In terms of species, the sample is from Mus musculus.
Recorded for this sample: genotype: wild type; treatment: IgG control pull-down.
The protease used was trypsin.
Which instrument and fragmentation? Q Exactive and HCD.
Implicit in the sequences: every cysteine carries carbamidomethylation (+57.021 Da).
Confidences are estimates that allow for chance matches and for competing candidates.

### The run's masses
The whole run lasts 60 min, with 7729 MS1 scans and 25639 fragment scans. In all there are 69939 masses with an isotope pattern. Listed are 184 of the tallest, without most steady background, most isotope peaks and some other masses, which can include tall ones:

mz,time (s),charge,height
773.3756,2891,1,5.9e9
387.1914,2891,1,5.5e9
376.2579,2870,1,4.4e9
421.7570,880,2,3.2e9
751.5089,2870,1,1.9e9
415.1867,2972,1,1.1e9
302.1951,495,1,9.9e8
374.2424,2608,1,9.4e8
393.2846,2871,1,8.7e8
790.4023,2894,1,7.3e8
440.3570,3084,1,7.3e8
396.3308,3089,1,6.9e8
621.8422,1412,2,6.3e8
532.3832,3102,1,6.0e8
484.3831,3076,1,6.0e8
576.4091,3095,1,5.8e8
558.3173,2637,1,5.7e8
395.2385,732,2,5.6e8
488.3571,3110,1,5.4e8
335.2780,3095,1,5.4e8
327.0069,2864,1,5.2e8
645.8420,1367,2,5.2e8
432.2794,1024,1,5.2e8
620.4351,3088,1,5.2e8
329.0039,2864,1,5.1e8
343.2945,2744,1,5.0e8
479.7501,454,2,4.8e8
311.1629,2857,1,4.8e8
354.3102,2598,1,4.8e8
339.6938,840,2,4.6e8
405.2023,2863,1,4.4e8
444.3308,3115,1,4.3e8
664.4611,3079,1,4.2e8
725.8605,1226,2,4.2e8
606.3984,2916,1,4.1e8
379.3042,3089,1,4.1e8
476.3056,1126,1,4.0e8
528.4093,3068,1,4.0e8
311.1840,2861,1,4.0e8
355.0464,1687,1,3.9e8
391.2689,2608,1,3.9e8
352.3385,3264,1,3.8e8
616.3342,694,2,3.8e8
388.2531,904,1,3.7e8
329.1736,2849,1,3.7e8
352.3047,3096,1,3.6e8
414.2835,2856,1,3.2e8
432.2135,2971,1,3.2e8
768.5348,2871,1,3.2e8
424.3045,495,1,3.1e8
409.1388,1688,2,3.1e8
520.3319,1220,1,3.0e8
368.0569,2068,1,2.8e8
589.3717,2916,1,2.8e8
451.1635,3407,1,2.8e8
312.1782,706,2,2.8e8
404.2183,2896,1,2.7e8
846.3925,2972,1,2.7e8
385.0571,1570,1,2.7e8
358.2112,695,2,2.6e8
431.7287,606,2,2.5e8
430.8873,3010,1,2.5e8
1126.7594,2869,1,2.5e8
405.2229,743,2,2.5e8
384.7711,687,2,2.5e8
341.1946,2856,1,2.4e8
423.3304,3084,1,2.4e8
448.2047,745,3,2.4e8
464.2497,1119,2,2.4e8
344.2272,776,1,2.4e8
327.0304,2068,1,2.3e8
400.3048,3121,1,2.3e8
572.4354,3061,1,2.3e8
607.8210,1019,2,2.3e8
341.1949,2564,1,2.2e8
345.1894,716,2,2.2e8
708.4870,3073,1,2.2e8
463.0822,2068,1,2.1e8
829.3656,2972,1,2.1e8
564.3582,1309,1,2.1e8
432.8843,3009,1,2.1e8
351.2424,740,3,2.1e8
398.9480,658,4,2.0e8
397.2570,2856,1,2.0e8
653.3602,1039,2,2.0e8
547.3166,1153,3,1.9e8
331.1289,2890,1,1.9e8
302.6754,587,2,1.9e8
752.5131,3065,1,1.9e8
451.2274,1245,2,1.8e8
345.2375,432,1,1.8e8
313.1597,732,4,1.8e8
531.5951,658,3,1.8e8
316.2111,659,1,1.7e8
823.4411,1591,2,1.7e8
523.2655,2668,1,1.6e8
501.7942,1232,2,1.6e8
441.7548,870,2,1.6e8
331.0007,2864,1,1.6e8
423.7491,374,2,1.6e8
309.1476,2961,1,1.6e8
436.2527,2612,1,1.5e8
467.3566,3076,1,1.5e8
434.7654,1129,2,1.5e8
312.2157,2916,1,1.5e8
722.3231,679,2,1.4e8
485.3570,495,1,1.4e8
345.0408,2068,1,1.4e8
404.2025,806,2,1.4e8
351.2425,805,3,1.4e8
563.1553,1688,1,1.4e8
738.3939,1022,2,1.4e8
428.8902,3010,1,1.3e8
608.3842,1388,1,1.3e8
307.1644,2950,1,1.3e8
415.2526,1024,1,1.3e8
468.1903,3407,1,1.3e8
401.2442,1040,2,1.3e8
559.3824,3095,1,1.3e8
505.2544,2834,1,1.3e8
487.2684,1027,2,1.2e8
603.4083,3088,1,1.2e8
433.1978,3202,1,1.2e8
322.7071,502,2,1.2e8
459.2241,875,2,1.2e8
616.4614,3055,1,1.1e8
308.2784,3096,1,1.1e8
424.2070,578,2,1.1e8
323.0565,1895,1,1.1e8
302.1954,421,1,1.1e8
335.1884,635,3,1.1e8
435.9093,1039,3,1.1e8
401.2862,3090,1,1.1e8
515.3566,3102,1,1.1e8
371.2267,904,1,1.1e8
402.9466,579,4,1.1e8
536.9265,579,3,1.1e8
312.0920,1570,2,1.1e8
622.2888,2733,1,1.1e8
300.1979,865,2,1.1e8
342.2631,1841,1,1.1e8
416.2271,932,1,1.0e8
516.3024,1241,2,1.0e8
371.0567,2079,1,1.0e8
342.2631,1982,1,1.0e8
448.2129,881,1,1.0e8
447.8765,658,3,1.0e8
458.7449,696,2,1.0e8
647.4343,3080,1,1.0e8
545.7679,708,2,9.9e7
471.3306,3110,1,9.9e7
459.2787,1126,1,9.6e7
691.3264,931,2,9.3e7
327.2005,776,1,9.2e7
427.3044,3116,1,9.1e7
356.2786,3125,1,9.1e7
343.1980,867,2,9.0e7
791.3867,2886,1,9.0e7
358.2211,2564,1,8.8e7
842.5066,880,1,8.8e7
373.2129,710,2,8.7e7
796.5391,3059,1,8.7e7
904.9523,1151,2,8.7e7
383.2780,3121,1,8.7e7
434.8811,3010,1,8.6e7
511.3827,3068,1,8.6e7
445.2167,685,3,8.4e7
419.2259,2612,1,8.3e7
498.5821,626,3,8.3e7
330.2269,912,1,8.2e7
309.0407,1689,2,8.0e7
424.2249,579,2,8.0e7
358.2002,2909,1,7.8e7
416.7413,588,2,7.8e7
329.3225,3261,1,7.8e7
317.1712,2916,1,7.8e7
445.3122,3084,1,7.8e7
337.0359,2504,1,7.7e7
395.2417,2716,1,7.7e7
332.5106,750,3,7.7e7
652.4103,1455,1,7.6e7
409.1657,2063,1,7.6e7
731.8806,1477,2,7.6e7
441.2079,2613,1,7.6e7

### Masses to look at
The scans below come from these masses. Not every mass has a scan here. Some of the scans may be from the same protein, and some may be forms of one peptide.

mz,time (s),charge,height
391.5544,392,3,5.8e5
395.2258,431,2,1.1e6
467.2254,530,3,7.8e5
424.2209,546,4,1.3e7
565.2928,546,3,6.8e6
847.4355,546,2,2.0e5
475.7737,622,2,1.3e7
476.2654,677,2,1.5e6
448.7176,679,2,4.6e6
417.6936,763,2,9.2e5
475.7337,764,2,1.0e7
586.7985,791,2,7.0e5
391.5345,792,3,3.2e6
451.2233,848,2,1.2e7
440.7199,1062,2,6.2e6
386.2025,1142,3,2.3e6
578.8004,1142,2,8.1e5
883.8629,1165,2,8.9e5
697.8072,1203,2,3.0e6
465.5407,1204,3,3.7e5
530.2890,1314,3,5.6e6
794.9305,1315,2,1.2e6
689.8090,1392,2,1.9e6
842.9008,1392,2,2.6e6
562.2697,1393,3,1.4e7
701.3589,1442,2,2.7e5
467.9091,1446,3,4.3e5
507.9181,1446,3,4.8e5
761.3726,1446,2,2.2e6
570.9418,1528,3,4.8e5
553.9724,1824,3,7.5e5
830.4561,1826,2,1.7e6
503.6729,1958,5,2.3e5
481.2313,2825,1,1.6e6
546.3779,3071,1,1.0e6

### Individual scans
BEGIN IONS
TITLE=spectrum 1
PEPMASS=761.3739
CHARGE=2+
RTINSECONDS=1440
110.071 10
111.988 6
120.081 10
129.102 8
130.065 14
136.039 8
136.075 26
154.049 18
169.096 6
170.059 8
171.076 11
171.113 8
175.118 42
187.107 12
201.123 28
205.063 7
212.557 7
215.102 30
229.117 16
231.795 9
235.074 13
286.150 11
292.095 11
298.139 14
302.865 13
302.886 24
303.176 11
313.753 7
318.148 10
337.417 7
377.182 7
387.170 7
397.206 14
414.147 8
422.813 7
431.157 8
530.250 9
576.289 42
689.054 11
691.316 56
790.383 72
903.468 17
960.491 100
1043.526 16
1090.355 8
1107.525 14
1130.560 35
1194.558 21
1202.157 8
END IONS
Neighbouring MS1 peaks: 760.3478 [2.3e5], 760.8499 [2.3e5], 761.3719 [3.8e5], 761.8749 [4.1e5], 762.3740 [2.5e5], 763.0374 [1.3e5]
Sequence: VDISM(+15.99)GLVDCIQR (secure)
Peak identities: 960.49 -> y8; 790.38 -> y6; 691.32 -> y5; 576.29 -> y4; 175.12 -> y1; 1130.56 -> y10-CH4SO; 215.10 -> b2; 201.12 -> internal IS; 1194.56 -> y10; 903.47 -> y7; 1043.53 -> y9-CH4SO; 229.12 -> internal DI; 397.21 -> b4-H2O; 1107.53 -> y9; 235.07 -> internal SM(+15.99); 187.11 -> a2; 292.10 -> internal SM(+15.99)G; 303.18 -> y2; 286.15 -> y2-NH3; 318.15 -> internal M(+15.99)GL; 171.11 -> internal GL; 205.06 -> internal M(+15.99)G

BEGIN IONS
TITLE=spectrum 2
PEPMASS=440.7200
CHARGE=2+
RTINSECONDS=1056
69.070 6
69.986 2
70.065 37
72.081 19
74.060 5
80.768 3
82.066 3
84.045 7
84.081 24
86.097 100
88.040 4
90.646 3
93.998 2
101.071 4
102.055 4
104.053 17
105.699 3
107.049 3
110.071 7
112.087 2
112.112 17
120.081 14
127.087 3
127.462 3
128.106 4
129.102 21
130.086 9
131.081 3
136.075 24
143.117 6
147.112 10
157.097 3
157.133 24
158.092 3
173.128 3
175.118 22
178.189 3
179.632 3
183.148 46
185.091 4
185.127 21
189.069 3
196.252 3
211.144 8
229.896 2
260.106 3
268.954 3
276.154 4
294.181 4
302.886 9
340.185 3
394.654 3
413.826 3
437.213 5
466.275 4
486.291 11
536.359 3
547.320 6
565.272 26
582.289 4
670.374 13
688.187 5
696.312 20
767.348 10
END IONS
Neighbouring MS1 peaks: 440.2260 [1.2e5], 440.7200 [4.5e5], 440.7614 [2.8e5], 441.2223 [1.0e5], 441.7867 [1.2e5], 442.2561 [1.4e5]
Sequence: IAMGAFDR (probable)
Peak identities: 86.10 -> L/I immonium; 565.27 -> y5; 157.13 -> a2; 175.12 -> y1; 185.13 -> b2; 696.31 -> y6; 104.05 -> M immonium; 120.08 -> F immonium; 767.35 -> y7; 437.21 -> y3; 88.04 -> D immonium; 189.07 -> internal MG; 158.09 -> y1-NH3; 260.11 -> internal AMG; 112.09 -> R-NH3 immonium

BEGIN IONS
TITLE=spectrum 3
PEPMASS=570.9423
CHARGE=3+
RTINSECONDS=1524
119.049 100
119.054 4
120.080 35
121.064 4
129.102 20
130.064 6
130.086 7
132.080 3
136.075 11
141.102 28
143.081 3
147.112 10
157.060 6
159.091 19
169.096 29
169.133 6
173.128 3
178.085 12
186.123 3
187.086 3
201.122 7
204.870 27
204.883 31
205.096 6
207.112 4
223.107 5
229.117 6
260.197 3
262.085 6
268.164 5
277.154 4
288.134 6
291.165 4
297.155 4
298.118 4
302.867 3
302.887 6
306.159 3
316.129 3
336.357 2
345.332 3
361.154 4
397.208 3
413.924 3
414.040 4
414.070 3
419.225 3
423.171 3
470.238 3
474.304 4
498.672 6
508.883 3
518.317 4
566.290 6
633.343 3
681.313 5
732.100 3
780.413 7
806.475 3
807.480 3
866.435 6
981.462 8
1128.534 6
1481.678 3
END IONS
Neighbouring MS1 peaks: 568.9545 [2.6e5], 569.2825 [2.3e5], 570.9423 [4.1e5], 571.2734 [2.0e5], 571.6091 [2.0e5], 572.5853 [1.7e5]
Sequence: (+26.02)-AAVEWFDGKDFQGSK (probable)
Peak identities: 120.08 -> F immonium; 169.10 -> b2; 141.10 -> a2; 129.10 -> y1-H2O; 159.09 -> W immonium; 147.11 -> y1; 981.46 -> y9; 130.09 -> y1-NH3; 1128.53 -> y10; 566.29 -> y5; 866.44 -> y8; 681.31 -> y6; 268.16 -> b3; 291.17 -> y3; 397.21 -> b4; 419.23 -> y4

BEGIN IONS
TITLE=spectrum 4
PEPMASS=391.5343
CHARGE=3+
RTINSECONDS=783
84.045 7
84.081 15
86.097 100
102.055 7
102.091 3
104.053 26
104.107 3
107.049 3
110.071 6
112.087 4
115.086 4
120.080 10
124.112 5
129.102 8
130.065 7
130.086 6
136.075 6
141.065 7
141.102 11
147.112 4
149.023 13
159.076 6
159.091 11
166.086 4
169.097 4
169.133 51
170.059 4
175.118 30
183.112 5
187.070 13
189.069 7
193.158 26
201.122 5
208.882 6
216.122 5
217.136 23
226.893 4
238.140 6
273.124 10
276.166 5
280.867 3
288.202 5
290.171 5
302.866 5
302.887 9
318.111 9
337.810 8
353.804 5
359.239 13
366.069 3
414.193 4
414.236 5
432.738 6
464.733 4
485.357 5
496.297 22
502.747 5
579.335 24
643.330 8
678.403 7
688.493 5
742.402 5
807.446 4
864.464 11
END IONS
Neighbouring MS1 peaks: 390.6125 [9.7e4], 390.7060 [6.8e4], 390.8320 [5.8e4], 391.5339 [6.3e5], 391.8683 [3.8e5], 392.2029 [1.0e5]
Sequence: IMGEVM(+15.99)HALR (secure)
Peak identities: 86.10 -> L/I immonium; 175.12 -> y1; 104.05 -> M immonium; 579.34 -> y5-CH4SO; 217.14 -> a2; 496.30 -> y4; 359.24 -> y3; 864.46 -> y8-CH4SO; 318.11 -> internal MGE; 643.33 -> y5; 102.06 -> E immonium; 678.40 -> y6-CH4SO; 84.05 -> E-H2O immonium; 110.07 -> H immonium; 432.74 -> y8-CH4SO^2+; 288.20 -> y2; 742.40 -> y6; 807.45 -> y7-CH4SO; 112.09 -> R-NH3 immonium; 464.73 -> y8^2+

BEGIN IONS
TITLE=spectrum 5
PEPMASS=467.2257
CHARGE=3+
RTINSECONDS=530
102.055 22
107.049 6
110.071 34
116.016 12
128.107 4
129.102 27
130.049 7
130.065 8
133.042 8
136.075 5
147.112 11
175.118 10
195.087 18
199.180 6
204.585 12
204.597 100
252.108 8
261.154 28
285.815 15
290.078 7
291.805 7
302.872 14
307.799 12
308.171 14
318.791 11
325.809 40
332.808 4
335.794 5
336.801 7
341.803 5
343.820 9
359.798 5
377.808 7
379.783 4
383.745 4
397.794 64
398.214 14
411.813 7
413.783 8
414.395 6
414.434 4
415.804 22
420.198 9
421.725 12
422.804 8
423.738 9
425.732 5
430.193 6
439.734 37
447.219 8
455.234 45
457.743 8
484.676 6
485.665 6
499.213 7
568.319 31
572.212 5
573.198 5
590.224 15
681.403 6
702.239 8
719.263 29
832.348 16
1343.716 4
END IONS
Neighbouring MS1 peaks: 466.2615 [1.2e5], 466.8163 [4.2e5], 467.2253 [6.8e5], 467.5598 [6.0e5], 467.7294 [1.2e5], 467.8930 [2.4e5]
Sequence: KGDECELLGHNK (secure)
Peak identities: 455.23 -> y4; 110.07 -> H immonium; 568.32 -> y5; 719.26 -> b6; 261.15 -> y2; 129.10 -> y1-H2O; 102.06 -> E immonium; 832.35 -> b7; 590.22 -> b5; 398.21 -> y3; 308.17 -> internal LGH; 147.11 -> y1; 702.24 -> b6-NH3; 133.04 -> C(cam) immonium; 681.40 -> y6; 430.19 -> b4; 572.21 -> b5-H2O; 573.20 -> b5-NH3

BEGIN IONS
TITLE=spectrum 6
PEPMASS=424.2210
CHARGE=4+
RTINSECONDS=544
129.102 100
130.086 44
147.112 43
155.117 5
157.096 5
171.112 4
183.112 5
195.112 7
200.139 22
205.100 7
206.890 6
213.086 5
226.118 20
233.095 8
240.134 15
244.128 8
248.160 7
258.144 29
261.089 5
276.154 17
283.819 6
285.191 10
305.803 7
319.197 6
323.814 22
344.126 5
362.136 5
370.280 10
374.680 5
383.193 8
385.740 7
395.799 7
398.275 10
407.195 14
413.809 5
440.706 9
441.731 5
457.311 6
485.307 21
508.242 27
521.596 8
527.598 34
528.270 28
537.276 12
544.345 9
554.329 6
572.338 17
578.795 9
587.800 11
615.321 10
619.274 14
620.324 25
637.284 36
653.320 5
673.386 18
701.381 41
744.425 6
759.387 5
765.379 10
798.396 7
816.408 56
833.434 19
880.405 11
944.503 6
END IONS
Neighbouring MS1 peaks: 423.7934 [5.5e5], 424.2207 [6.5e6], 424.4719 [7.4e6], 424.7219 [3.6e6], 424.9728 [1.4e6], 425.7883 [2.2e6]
Sequence: LGGK(+42.05)LSSEDKETMEK (probable)
Peak identities: 129.10 -> y1-H2O; 130.09 -> y1-NH3; 147.11 -> y1; 637.28 -> y5; 527.60 -> y14^3+; 258.14 -> y2-H2O; 508.24 -> y4; 200.14 -> a3; 276.15 -> y2; 619.27 -> y5-H2O; 407.20 -> y3; 880.41 -> y7; 285.19 -> internal GGK(+42.05); 370.28 -> a4; 398.28 -> b4; 765.38 -> y6; 440.71 -> y7^2+; 383.19 -> y6^2+; 344.13 -> internal ETM-H2O; 362.14 -> internal ETM; 374.68 -> y6-NH3^2+; 171.11 -> b2

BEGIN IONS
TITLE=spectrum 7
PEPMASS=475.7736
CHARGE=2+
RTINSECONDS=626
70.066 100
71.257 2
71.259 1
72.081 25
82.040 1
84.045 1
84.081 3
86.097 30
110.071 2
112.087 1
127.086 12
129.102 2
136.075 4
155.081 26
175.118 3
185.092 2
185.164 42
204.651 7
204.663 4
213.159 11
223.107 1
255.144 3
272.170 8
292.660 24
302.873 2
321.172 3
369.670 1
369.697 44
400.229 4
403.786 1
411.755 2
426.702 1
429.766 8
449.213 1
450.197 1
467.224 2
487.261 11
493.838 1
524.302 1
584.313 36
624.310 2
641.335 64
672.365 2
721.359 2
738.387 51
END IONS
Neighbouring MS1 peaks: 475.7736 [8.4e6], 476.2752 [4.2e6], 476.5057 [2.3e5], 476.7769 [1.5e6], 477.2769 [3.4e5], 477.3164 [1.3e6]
Sequence: VLPGPSQPR (secure)
Peak identities: 70.07 -> P immonium; 641.34 -> y6; 738.39 -> y7; 369.70 -> y7^2+; 185.16 -> a2; 584.31 -> y5; 86.10 -> L/I immonium; 155.08 -> internal PG; 72.08 -> V immonium; 292.66 -> y5^2+; 127.09 -> internal PG-CO; 213.16 -> b2; 487.26 -> y4; 272.17 -> y2; 400.23 -> y3; 255.14 -> y2-NH3; 321.17 -> y6^2+; 175.12 -> y1; 467.22 -> internal PGPSQ; 721.36 -> y7-NH3; 185.09 -> internal PS; 624.31 -> y6-NH3; 84.05 -> Q-NH3 immonium; 112.09 -> R-NH3 immonium

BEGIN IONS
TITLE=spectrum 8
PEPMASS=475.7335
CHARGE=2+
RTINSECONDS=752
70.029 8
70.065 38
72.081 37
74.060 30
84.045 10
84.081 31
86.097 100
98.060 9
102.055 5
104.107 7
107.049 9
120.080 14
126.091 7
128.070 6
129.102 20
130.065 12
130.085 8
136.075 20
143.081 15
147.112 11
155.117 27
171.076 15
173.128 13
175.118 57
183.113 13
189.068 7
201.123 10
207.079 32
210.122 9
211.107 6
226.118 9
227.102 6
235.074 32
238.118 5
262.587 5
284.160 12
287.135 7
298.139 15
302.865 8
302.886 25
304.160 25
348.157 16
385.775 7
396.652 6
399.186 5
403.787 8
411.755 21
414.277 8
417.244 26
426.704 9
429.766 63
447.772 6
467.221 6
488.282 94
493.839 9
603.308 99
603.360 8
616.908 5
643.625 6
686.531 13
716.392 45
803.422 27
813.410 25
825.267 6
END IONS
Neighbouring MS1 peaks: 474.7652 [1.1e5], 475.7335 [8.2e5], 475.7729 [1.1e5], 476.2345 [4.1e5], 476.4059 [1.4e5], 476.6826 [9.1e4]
Sequence: M(+15.99)SLDAIER (secure)
Peak identities: 86.10 -> L/I immonium; 603.31 -> y5; 488.28 -> y4; 175.12 -> y1; 716.39 -> y6; 207.08 -> a2; 235.07 -> b2; 803.42 -> y7; 417.24 -> y3; 304.16 -> y2; 348.16 -> b3; 171.08 -> b2-CH4SO; 173.13 -> internal SL-CO; 183.11 -> internal SL-H2O; 284.16 -> b3-CH4SO; 84.05 -> E-H2O immonium; 201.12 -> internal SL; 287.14 -> y2-NH3; 467.22 -> prec-NH3^2+; 102.06 -> E immonium; 399.19 -> b4-CH4SO

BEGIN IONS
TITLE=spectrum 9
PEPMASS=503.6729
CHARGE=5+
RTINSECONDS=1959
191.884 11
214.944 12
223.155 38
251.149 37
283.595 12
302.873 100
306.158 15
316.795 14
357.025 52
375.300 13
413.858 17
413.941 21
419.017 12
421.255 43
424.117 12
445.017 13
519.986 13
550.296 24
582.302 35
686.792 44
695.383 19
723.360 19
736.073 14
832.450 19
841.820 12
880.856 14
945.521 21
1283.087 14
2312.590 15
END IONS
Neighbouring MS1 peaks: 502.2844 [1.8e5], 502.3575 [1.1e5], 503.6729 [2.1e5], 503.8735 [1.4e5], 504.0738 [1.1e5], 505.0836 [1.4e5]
Sequence: HIGIEPSLATYHHIIHLFYPR (probable)
Peak identities: 421.26 -> b4; 223.16 -> a2; 251.15 -> b2; 582.30 -> y4; 550.30 -> b5; 945.52 -> y7; 695.38 -> y5; 832.45 -> y6

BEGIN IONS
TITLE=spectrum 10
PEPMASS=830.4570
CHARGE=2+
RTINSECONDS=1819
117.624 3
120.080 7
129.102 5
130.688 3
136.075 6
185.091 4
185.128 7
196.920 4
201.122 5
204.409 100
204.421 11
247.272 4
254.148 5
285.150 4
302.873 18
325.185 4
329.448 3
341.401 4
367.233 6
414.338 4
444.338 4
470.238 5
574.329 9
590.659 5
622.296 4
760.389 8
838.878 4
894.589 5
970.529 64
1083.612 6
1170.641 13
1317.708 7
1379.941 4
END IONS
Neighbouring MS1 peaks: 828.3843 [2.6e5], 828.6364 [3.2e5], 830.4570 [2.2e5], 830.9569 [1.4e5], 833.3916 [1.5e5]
Sequence: LASAFSLPIGESLAQR (probable)
Peak identities: 970.53 -> y9; 1170.64 -> y11; 574.33 -> y5; 760.39 -> y7; 185.13 -> b2; 120.08 -> F immonium; 1317.71 -> y12; 1083.61 -> y10; 254.15 -> b3-H2O; 325.19 -> b4-H2O

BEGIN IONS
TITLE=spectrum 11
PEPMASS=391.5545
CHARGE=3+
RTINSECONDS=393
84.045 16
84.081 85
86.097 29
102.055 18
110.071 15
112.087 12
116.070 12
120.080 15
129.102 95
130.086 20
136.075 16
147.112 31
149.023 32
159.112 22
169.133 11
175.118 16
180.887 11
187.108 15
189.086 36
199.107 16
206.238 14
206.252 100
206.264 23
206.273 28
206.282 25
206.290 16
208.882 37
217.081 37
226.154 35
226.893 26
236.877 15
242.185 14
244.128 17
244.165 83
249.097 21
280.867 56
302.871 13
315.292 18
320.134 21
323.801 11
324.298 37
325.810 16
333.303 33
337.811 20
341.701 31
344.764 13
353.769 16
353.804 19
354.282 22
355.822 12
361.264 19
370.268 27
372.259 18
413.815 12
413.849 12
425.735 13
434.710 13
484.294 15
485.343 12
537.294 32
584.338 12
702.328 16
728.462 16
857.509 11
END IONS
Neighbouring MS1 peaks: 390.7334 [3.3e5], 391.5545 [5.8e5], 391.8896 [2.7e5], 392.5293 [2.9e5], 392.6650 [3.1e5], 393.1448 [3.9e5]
Sequence: VSEEDKLKPK (secure)
Peak identities: 129.10 -> y1-H2O; 84.08 -> K-NH3 immonium; 244.17 -> y2; 226.15 -> y2-H2O; 537.29 -> y9^2+; 147.11 -> y1; 86.10 -> L/I immonium; 159.11 -> a2; 130.09 -> y1-NH3; 102.06 -> E immonium; 372.26 -> y3; 728.46 -> y6; 84.05 -> E-H2O immonium; 187.11 -> b2; 485.34 -> y4; 857.51 -> y7

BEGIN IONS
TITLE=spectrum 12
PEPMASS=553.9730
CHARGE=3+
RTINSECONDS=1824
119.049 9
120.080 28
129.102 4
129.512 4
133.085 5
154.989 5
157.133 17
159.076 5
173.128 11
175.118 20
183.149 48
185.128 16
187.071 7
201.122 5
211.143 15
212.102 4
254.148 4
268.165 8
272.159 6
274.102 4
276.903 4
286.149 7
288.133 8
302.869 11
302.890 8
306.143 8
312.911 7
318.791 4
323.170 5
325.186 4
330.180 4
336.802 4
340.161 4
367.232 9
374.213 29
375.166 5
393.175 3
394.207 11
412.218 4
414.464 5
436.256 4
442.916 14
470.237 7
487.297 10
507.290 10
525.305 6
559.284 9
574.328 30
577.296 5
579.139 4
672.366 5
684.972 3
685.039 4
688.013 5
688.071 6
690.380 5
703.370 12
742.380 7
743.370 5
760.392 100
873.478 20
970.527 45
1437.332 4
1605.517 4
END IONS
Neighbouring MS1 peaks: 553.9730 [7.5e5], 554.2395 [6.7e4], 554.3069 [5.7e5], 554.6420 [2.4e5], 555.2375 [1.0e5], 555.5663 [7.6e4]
Same neutral mass as scan 10, in a different charge state and at about the same time. Recurring here: scan 10's b2, y5, y7 and y9.
Sequence: LASAFSLPIGESLAQR (secure)
Peak identities: 760.39 -> y7; 183.15 -> internal LP-CO; 970.53 -> y9; 574.33 -> y5; 374.21 -> y3; 120.08 -> F immonium; 873.48 -> y8; 175.12 -> y1; 157.13 -> a2; 185.13 -> b2; 211.14 -> internal LP; 703.37 -> y6; 173.13 -> internal SL-CO; 487.30 -> y4; 559.28 -> b6-H2O; 288.13 -> internal SAF-H2O; 268.17 -> internal PIG; 306.14 -> internal SAF; 187.07 -> internal GE; 286.15 -> y2-NH3; 742.38 -> y7-H2O; 272.16 -> b3; 690.38 -> b7; 201.12 -> internal SL; 672.37 -> b7-H2O; 577.30 -> b6; 159.08 -> internal AS; 743.37 -> y7-NH3; 274.10 -> internal GES; 254.15 -> b3-H2O; 325.19 -> b4-H2O; 393.18 -> internal SAFS

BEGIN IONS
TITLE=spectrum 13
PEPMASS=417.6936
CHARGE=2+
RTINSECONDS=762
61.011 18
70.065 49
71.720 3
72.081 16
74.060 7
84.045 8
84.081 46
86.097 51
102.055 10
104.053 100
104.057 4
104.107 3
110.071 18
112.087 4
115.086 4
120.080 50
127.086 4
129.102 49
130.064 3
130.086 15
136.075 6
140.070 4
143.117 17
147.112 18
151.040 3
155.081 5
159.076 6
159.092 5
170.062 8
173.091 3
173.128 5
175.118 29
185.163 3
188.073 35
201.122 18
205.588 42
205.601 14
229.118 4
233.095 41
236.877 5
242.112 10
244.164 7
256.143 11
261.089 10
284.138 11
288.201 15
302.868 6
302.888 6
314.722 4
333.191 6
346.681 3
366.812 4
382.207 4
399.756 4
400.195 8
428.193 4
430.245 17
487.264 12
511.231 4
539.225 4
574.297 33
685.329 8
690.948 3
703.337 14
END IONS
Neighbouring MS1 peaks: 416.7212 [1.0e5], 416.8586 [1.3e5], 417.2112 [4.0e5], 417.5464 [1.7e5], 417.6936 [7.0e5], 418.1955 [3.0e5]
Sequence: MESGPWK (secure)
Peak identities: 104.05 -> M immonium; 70.07 -> P immonium; 129.10 -> y1-H2O; 84.08 -> K-NH3 immonium; 233.10 -> a2; 574.30 -> y5; 147.11 -> y1; 430.25 -> y3; 130.09 -> y1-NH3; 703.34 -> y6; 487.26 -> y4; 242.11 -> internal SGP; 102.06 -> E immonium; 261.09 -> b2; 84.05 -> E-H2O immonium; 685.33 -> y6-H2O; 333.19 -> y2; 159.09 -> W immonium; 428.19 -> internal SGPW

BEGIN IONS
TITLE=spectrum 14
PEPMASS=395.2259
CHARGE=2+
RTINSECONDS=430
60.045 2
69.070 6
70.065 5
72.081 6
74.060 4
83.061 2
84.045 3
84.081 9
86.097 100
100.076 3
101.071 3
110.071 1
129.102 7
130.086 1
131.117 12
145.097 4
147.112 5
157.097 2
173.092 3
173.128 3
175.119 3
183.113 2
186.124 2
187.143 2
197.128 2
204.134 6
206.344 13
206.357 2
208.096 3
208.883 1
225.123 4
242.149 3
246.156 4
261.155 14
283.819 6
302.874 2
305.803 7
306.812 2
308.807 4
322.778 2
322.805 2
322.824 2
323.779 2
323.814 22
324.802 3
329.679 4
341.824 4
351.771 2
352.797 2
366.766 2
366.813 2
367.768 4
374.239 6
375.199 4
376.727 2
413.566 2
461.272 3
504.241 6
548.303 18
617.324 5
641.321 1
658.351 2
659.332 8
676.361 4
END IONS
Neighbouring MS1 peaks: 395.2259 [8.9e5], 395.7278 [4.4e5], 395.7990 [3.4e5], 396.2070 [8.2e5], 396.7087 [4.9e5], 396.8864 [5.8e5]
Sequence: IQSSLGGK (secure)
Peak identities: 86.10 -> L/I immonium; 548.30 -> y6; 261.16 -> y3; 84.08 -> K-NH3 immonium; 659.33 -> y7-NH3; 129.10 -> y1-H2O; 374.24 -> y4; 204.13 -> y2; 147.11 -> y1; 225.12 -> b2-NH3; 329.68 -> y7-H2O^2+; 676.36 -> y7; 242.15 -> b2; 84.05 -> Q-NH3 immonium; 101.07 -> Q immonium; 461.27 -> y5; 60.05 -> S immonium; 658.35 -> y7-H2O; 186.12 -> y2-H2O; 130.09 -> y1-NH3

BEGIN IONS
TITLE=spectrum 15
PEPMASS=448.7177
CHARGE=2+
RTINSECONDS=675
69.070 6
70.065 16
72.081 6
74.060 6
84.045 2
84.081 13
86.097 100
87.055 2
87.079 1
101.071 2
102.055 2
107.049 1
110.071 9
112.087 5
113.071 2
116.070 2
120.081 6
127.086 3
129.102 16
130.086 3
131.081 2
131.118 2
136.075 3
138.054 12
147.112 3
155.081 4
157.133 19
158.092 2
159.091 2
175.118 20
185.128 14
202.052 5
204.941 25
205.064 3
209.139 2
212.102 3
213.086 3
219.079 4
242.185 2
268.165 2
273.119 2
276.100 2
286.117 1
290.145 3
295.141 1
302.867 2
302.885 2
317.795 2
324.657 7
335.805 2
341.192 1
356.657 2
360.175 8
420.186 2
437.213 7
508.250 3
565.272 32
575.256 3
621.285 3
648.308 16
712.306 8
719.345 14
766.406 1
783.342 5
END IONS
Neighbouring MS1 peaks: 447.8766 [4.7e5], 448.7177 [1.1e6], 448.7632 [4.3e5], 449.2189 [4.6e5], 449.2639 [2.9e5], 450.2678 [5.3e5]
Against scan 2, the neutral mass is about 16.00 Da heavier. Shared peaks include scan 2's b2, y1, y3 and y5. Moved by the same mass: scan 2's y6 to 712.31, y7 to 783.34.
Sequence: IAM(+15.99)GAFDR (secure)
Peak identities: 86.10 -> L/I immonium; 565.27 -> y5; 175.12 -> y1; 157.13 -> a2; 648.31 -> y6-CH4SO; 185.13 -> b2; 719.35 -> y7-CH4SO; 712.31 -> y6; 437.21 -> y3; 324.66 -> y6-CH4SO^2+; 120.08 -> F immonium; 112.09 -> R-NH3 immonium; 783.34 -> y7; 219.08 -> internal AM(+15.99); 508.25 -> y4; 290.15 -> y2; 205.06 -> internal M(+15.99)G; 356.66 -> y6^2+; 273.12 -> y2-NH3; 276.10 -> internal AM(+15.99)G; 158.09 -> y1-NH3; 420.19 -> y3-NH3; 268.17 -> b3-CH4SO

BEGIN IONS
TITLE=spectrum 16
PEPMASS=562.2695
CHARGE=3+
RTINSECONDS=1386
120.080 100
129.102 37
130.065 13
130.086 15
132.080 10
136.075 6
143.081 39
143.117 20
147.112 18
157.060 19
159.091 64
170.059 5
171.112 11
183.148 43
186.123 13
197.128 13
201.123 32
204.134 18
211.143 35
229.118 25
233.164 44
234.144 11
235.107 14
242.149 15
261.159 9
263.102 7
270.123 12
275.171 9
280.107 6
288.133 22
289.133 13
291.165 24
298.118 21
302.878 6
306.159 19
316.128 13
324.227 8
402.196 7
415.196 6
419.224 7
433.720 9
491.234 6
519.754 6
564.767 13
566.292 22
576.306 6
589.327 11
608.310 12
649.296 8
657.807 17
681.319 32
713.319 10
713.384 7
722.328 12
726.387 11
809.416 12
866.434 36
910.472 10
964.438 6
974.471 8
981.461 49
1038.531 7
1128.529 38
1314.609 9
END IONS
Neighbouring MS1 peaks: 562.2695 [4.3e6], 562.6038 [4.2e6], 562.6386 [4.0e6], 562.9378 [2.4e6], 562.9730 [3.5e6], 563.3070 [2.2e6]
Against scan 3, this peptide measures about 26.02 Da lighter. Shared peaks include scan 3's y1, y3, y4, y5, y6, y8, y9 and y10. Moved by the same mass: scan 3's b2 to 143.08, b3 to 242.15.
Sequence: AAVEWFDGKDFQGSK (secure)
Peak identities: 120.08 -> F immonium; 159.09 -> W immonium; 981.46 -> y9; 143.08 -> b2; 1128.53 -> y10; 129.10 -> y1-H2O; 866.43 -> y8; 681.32 -> y6; 201.12 -> internal VE-CO; 229.12 -> internal VE; 291.17 -> y3; 566.29 -> y5; 288.13 -> internal EW-CO; 298.12 -> internal EW-H2O; 143.12 -> internal AV-CO; 147.11 -> y1; 657.81 -> y11^2+; 130.09 -> y1-NH3; 242.15 -> b3; 235.11 -> internal FD-CO; 316.13 -> internal EW; 564.77 -> y10^2+; 186.12 -> internal GK; 722.33 -> y12^2+; 809.42 -> y7; 171.11 -> internal AV; 234.14 -> y2; 713.32 -> y12-H2O^2+; 433.72 -> y8^2+; 1314.61 -> y11; 649.30 -> y11-NH3^2+; 419.22 -> y4; 402.20 -> y4-NH3; 263.10 -> internal FD; 415.20 -> internal VEW; 491.23 -> y9^2+; 964.44 -> y9-NH3
Likely interfering peptide: LFPLIQTM(+15.99)HSNLAGK [z=3] - 204.13 -> y2; 261.16 -> b2; 275.17 -> y3; 589.33 -> y6; 726.39 -> y7; 974.47 -> y9

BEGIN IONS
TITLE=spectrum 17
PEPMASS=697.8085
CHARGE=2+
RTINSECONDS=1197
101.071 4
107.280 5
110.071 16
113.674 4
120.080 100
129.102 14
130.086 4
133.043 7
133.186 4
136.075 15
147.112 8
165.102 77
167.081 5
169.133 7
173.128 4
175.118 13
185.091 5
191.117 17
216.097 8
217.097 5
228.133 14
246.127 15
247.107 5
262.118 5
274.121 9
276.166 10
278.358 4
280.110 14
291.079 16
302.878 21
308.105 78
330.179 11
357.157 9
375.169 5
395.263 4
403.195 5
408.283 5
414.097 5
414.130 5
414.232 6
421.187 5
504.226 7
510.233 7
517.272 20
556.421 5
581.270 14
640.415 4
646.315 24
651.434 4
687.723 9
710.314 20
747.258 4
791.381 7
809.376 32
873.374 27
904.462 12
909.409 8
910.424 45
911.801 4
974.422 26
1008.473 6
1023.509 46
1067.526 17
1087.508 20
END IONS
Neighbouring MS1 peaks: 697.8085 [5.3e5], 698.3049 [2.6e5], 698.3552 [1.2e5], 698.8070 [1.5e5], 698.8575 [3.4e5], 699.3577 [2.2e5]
Sequence: FCLTYEASM(+15.99)TR (secure)
Peak identities: 120.08 -> F immonium; 308.11 -> b2; 1023.51 -> y9-CH4SO; 910.42 -> y8-CH4SO; 809.38 -> y7-CH4SO; 873.37 -> y7; 974.42 -> y8; 646.32 -> y6-CH4SO; 710.31 -> y6; 517.27 -> y5-CH4SO; 1087.51 -> y9; 136.08 -> Y immonium; 581.27 -> y5; 280.11 -> a2; 175.12 -> y1; 276.17 -> y2; 357.16 -> internal CLT-H2O; 133.04 -> C(cam) immonium; 510.23 -> y4; 504.23 -> b4-H2O; 421.19 -> b3; 375.17 -> internal CLT

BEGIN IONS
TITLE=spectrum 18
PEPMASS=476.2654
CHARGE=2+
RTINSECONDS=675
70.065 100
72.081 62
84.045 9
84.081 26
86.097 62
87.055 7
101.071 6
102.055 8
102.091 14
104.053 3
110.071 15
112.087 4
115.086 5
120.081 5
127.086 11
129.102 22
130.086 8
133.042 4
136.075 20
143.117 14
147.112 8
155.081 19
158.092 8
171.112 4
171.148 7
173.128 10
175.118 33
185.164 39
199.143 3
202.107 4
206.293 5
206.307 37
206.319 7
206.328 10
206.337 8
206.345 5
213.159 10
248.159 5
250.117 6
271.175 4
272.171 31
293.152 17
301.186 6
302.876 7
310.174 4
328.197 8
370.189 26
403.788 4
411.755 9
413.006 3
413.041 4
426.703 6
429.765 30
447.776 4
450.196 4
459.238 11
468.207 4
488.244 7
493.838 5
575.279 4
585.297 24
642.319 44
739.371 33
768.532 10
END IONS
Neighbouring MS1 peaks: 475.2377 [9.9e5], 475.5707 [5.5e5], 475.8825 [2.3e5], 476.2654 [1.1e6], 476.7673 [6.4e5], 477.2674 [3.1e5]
Against scan 7, this peptide measures about 0.98 Da heavier. Shared peaks include that scan's b2, y1 and y2. Moved by the same mass, divided by the ion's charge: that scan's y4 to 488.24, y5 to 585.30, y5^2+ to 293.15, y6 to 642.32, y7 to 739.37.
Sequence: VLPGPSQ(+0.98)PR (secure)
Peak identities: 70.07 -> P immonium; 72.08 -> V immonium; 86.10 -> L/I immonium; 642.32 -> y6; 185.16 -> a2; 739.37 -> y7; 175.12 -> y1; 272.17 -> y2; 370.19 -> y7^2+; 585.30 -> y5; 155.08 -> internal PG; 293.15 -> y5^2+; 127.09 -> internal PG-CO; 213.16 -> b2; 158.09 -> y1-NH3; 488.24 -> y4; 468.21 -> internal PGPSQ(+0.98); 112.09 -> R-NH3 immonium

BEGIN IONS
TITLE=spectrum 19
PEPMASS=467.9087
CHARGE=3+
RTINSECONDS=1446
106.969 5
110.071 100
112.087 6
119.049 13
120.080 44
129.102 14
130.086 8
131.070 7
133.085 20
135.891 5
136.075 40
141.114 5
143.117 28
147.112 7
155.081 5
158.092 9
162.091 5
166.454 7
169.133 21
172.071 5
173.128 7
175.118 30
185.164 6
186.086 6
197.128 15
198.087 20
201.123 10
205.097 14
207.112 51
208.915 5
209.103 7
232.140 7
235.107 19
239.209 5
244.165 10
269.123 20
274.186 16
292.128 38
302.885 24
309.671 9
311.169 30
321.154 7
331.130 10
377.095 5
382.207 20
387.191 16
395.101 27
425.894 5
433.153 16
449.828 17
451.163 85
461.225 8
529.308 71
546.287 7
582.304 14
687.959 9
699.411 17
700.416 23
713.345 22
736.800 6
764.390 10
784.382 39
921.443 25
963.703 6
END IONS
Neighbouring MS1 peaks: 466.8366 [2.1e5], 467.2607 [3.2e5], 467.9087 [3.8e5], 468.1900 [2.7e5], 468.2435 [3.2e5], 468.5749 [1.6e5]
Sequence: (+26.02)-LGNAVHAMIMYR (probable)
Peak identities: 110.07 -> H immonium; 136.08 -> Y immonium; 784.38 -> y6; 311.17 -> b3; 175.12 -> y1; 921.44 -> y7; 713.35 -> y5; 169.13 -> a2; 382.21 -> b4; 197.13 -> b2; 582.30 -> y4; 309.67 -> b6^2+; 158.09 -> y1-NH3; 461.23 -> y7^2+; 321.15 -> y2-NH3; 112.09 -> R-NH3 immonium

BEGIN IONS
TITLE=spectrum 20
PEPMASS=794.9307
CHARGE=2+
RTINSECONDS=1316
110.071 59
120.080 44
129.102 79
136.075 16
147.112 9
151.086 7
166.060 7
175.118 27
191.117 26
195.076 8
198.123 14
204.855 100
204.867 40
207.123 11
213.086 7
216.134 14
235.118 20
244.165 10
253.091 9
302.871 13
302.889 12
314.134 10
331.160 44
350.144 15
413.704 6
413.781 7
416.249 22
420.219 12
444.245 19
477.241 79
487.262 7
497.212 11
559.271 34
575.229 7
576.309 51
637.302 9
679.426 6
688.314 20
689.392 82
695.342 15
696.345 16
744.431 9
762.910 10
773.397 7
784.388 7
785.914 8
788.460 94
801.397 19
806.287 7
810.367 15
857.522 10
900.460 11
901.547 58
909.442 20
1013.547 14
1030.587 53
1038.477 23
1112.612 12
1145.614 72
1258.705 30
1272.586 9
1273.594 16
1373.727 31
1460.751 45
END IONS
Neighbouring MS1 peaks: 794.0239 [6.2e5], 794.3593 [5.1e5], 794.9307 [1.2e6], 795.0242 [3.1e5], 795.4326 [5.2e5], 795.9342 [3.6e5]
Sequence: KSDIDEIVLVGGSTR (secure)
Peak identities: 788.46 -> y8; 689.39 -> y7; 477.24 -> y5; 1145.61 -> y11; 901.55 -> y9; 1030.59 -> y10; 576.31 -> y6; 1460.75 -> y14; 331.16 -> b3; 559.27 -> b5; 1373.73 -> y13; 1258.71 -> y12; 175.12 -> y1; 416.25 -> a4; 688.31 -> b6; 444.25 -> b4; 801.40 -> b7; 1013.55 -> b9; 198.12 -> b2-H2O; 216.13 -> b2; 420.22 -> y4; 1112.61 -> b10; 900.46 -> b8; 314.13 -> b3-NH3; 773.40 -> a7

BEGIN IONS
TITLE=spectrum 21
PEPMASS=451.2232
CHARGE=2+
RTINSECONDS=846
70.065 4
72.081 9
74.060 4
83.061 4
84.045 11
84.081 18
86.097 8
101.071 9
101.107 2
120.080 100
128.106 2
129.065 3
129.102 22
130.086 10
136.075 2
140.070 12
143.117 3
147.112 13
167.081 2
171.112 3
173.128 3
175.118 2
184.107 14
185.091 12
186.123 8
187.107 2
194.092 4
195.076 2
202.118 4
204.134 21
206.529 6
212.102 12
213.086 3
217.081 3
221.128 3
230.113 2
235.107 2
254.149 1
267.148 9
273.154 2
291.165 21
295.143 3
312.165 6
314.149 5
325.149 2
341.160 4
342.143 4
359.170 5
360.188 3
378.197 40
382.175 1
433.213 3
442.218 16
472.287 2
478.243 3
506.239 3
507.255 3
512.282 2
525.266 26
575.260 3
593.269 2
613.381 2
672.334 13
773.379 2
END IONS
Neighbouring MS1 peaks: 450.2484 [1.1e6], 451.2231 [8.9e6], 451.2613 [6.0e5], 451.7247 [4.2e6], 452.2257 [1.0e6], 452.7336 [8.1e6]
Sequence: QTFFSSGK (secure)
Peak identities: 120.08 -> F immonium; 378.20 -> y4; 525.27 -> y5; 129.10 -> y1-H2O; 291.17 -> y3; 204.13 -> y2; 84.08 -> K-NH3 immonium; 442.22 -> prec-H2O^2+; 672.33 -> y6; 147.11 -> y1; 212.10 -> b2-H2O; 84.05 -> Q-NH3 immonium; 130.09 -> y1-NH3; 101.07 -> a1; 267.15 -> internal FF-CO; 186.12 -> y2-H2O; 359.17 -> b3-H2O; 202.12 -> a2; 74.06 -> T immonium; 213.09 -> b2-NH3; 360.19 -> y4-H2O; 506.24 -> b4-H2O; 295.14 -> internal FF; 507.26 -> y5-H2O; 230.11 -> b2; 773.38 -> y7; 273.15 -> y3-H2O; 187.11 -> y2-NH3; 101.11 -> K immonium; 235.11 -> internal FS; 593.27 -> b5-H2O; 382.18 -> internal FFS

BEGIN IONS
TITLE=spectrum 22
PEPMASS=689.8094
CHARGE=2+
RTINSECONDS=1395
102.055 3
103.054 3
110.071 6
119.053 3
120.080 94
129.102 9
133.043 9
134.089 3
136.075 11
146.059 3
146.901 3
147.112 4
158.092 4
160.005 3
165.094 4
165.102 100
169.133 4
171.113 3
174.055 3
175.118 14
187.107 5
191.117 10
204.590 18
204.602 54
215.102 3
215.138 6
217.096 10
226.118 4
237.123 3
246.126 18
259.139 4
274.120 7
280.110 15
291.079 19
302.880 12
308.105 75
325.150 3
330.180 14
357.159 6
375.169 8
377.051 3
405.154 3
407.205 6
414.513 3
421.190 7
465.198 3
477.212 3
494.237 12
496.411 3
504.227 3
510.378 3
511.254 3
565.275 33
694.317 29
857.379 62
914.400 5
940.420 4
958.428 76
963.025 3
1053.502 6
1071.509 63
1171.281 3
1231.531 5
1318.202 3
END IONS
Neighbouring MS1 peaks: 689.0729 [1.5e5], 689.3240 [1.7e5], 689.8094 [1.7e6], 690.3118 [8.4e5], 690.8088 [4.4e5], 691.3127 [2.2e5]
Against scan 17, this peptide measures about 16.00 Da lighter. Recurring here: that scan's b2, b3 and y1. Shifted by that mass: that scan's y4 to 494.24, y5 to 565.28, y6 to 694.32, y7 to 857.38, y8 to 958.43.
Sequence: FCLTYEASMTR (secure)
Peak identities: 120.08 -> F immonium; 958.43 -> y8; 308.11 -> b2; 1071.51 -> y9; 857.38 -> y7; 565.28 -> y5; 694.32 -> y6; 246.13 -> internal CL-CO; 280.11 -> a2; 175.12 -> y1; 494.24 -> y4; 136.08 -> Y immonium; 133.04 -> C(cam) immonium; 375.17 -> internal CLT; 421.19 -> b3; 274.12 -> internal CL; 215.14 -> internal LT; 357.16 -> internal CLT-H2O; 1053.50 -> y9-H2O; 407.21 -> y3; 1231.53 -> y10; 158.09 -> y1-NH3; 259.14 -> y2-NH3; 940.42 -> y8-H2O; 504.23 -> b4-H2O; 477.21 -> y4-NH3; 465.20 -> internal TYEA; 102.06 -> E immonium

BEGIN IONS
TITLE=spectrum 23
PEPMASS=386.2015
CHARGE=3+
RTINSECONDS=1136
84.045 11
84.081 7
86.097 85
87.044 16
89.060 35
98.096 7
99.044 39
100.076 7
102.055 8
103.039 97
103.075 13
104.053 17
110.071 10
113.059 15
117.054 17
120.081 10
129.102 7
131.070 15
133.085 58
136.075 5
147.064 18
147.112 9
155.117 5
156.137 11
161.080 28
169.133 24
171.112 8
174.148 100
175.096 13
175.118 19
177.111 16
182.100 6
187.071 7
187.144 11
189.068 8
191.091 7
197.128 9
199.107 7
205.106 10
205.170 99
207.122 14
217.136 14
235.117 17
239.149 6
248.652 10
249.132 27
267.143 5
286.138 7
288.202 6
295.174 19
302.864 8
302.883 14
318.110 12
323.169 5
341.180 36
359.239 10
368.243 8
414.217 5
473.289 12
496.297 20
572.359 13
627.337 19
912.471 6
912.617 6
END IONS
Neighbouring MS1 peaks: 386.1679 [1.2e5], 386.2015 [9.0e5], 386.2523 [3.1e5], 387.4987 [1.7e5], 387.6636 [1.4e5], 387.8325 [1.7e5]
Relative to scan 4, this peptide measures about 16.00 Da lighter. The peaks in common include that scan's y1, y2, y3 and y4. Shifted by that mass: that scan's y5 to 627.34.
Sequence: IMGEVMHALR (secure)
Peak identities: 86.10 -> L/I immonium; 496.30 -> y4; 175.12 -> y1; 627.34 -> y5; 104.05 -> M immonium; 217.14 -> a2; 84.05 -> E-H2O immonium; 359.24 -> y3; 110.07 -> H immonium; 248.65 -> y4^2+; 102.06 -> E immonium; 912.47 -> y8; 288.20 -> y2

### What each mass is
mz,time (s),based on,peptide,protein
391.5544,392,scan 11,VSEEDKLKPK,Lars2
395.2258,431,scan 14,IQSSLGGK,Acsl1
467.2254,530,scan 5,KGDECELLGHNK,Tufm
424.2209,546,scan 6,LGGK(+42.05)LSSEDKETMEK,Hspa5
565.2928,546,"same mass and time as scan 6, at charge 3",LGGK(+42.05)LSSEDKETMEK,Hspa5
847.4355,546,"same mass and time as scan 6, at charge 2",LGGK(+42.05)LSSEDKETMEK,Hspa5
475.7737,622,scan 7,VLPGPSQPR,Ldb3
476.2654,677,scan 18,VLPGPSQ(+0.98)PR,Ldb3
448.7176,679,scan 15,IAM(+15.99)GAFDR,Acadm
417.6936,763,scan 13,MESGPWK,Ptcd3
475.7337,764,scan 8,M(+15.99)SLDAIER,Cpt1b
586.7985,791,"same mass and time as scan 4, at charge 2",IMGEVM(+15.99)HALR,Ldb3
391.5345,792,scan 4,IMGEVM(+15.99)HALR,Ldb3
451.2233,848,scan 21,QTFFSSGK,Cpt1b
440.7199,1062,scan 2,IAMGAFDR,Acadm
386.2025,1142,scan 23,IMGEVMHALR,Ldb3
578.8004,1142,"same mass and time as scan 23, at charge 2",IMGEVMHALR,Ldb3
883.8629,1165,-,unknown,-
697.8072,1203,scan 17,FCLTYEASM(+15.99)TR,Cpt1b (or a close relative)
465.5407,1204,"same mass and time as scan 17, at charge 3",FCLTYEASM(+15.99)TR,Cpt1b (or a close relative)
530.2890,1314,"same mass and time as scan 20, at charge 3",KSDIDEIVLVGGSTR,Hspa5
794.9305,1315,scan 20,KSDIDEIVLVGGSTR,Hspa5
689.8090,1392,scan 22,FCLTYEASMTR,Cpt1b (or a close relative)
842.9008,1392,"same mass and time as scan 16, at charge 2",AAVEWFDGKDFQGSK,Ewsr1
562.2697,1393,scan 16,AAVEWFDGKDFQGSK,Ewsr1
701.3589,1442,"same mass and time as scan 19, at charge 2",(+26.02)-LGNAVHAMIMYR,Cpt1b
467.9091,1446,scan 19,(+26.02)-LGNAVHAMIMYR,Cpt1b
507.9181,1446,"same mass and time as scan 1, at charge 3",VDISM(+15.99)GLVDCIQR,Cpt1b
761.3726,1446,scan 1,VDISM(+15.99)GLVDCIQR,Cpt1b
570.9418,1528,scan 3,(+26.02)-AAVEWFDGKDFQGSK,Ewsr1
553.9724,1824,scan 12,LASAFSLPIGESLAQR,Ptcd3
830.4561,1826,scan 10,LASAFSLPIGESLAQR,Ptcd3
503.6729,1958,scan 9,HIGIEPSLATYHHIIHLFYPR,Ptcd3
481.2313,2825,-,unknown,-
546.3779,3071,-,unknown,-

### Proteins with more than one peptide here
- Scans 1, 8, 17, 19, 21 and 22: 5 peptides of Carnitine O-palmitoyltransferase 1, muscle isoform (Cpt1b, Q924X2). These scans cover residues 77-89, 274-285, 397-404, 407-414 and 585-595 of its 772 residues. 1 of the peptides could also come from a close relative.
- Scans 4, 7, 18 and 23: 2 peptides of LIM domain-binding protein 3 (Ldb3, Q9JKS4). These scans cover residues 182-190 and 613-622 of its 723 residues.
- Scans 6 and 20: 2 peptides of Endoplasmic reticulum chaperone BiP (Hspa5, P20029). These scans cover residues 354-368 and 583-597 of its 655 residues.
- Scans 9, 10, 12 and 13: 3 peptides of Small ribosomal subunit protein mS39 (Ptcd3, Q14C51). These scans cover residues 232-238, 361-381 and 633-648 of its 685 residues.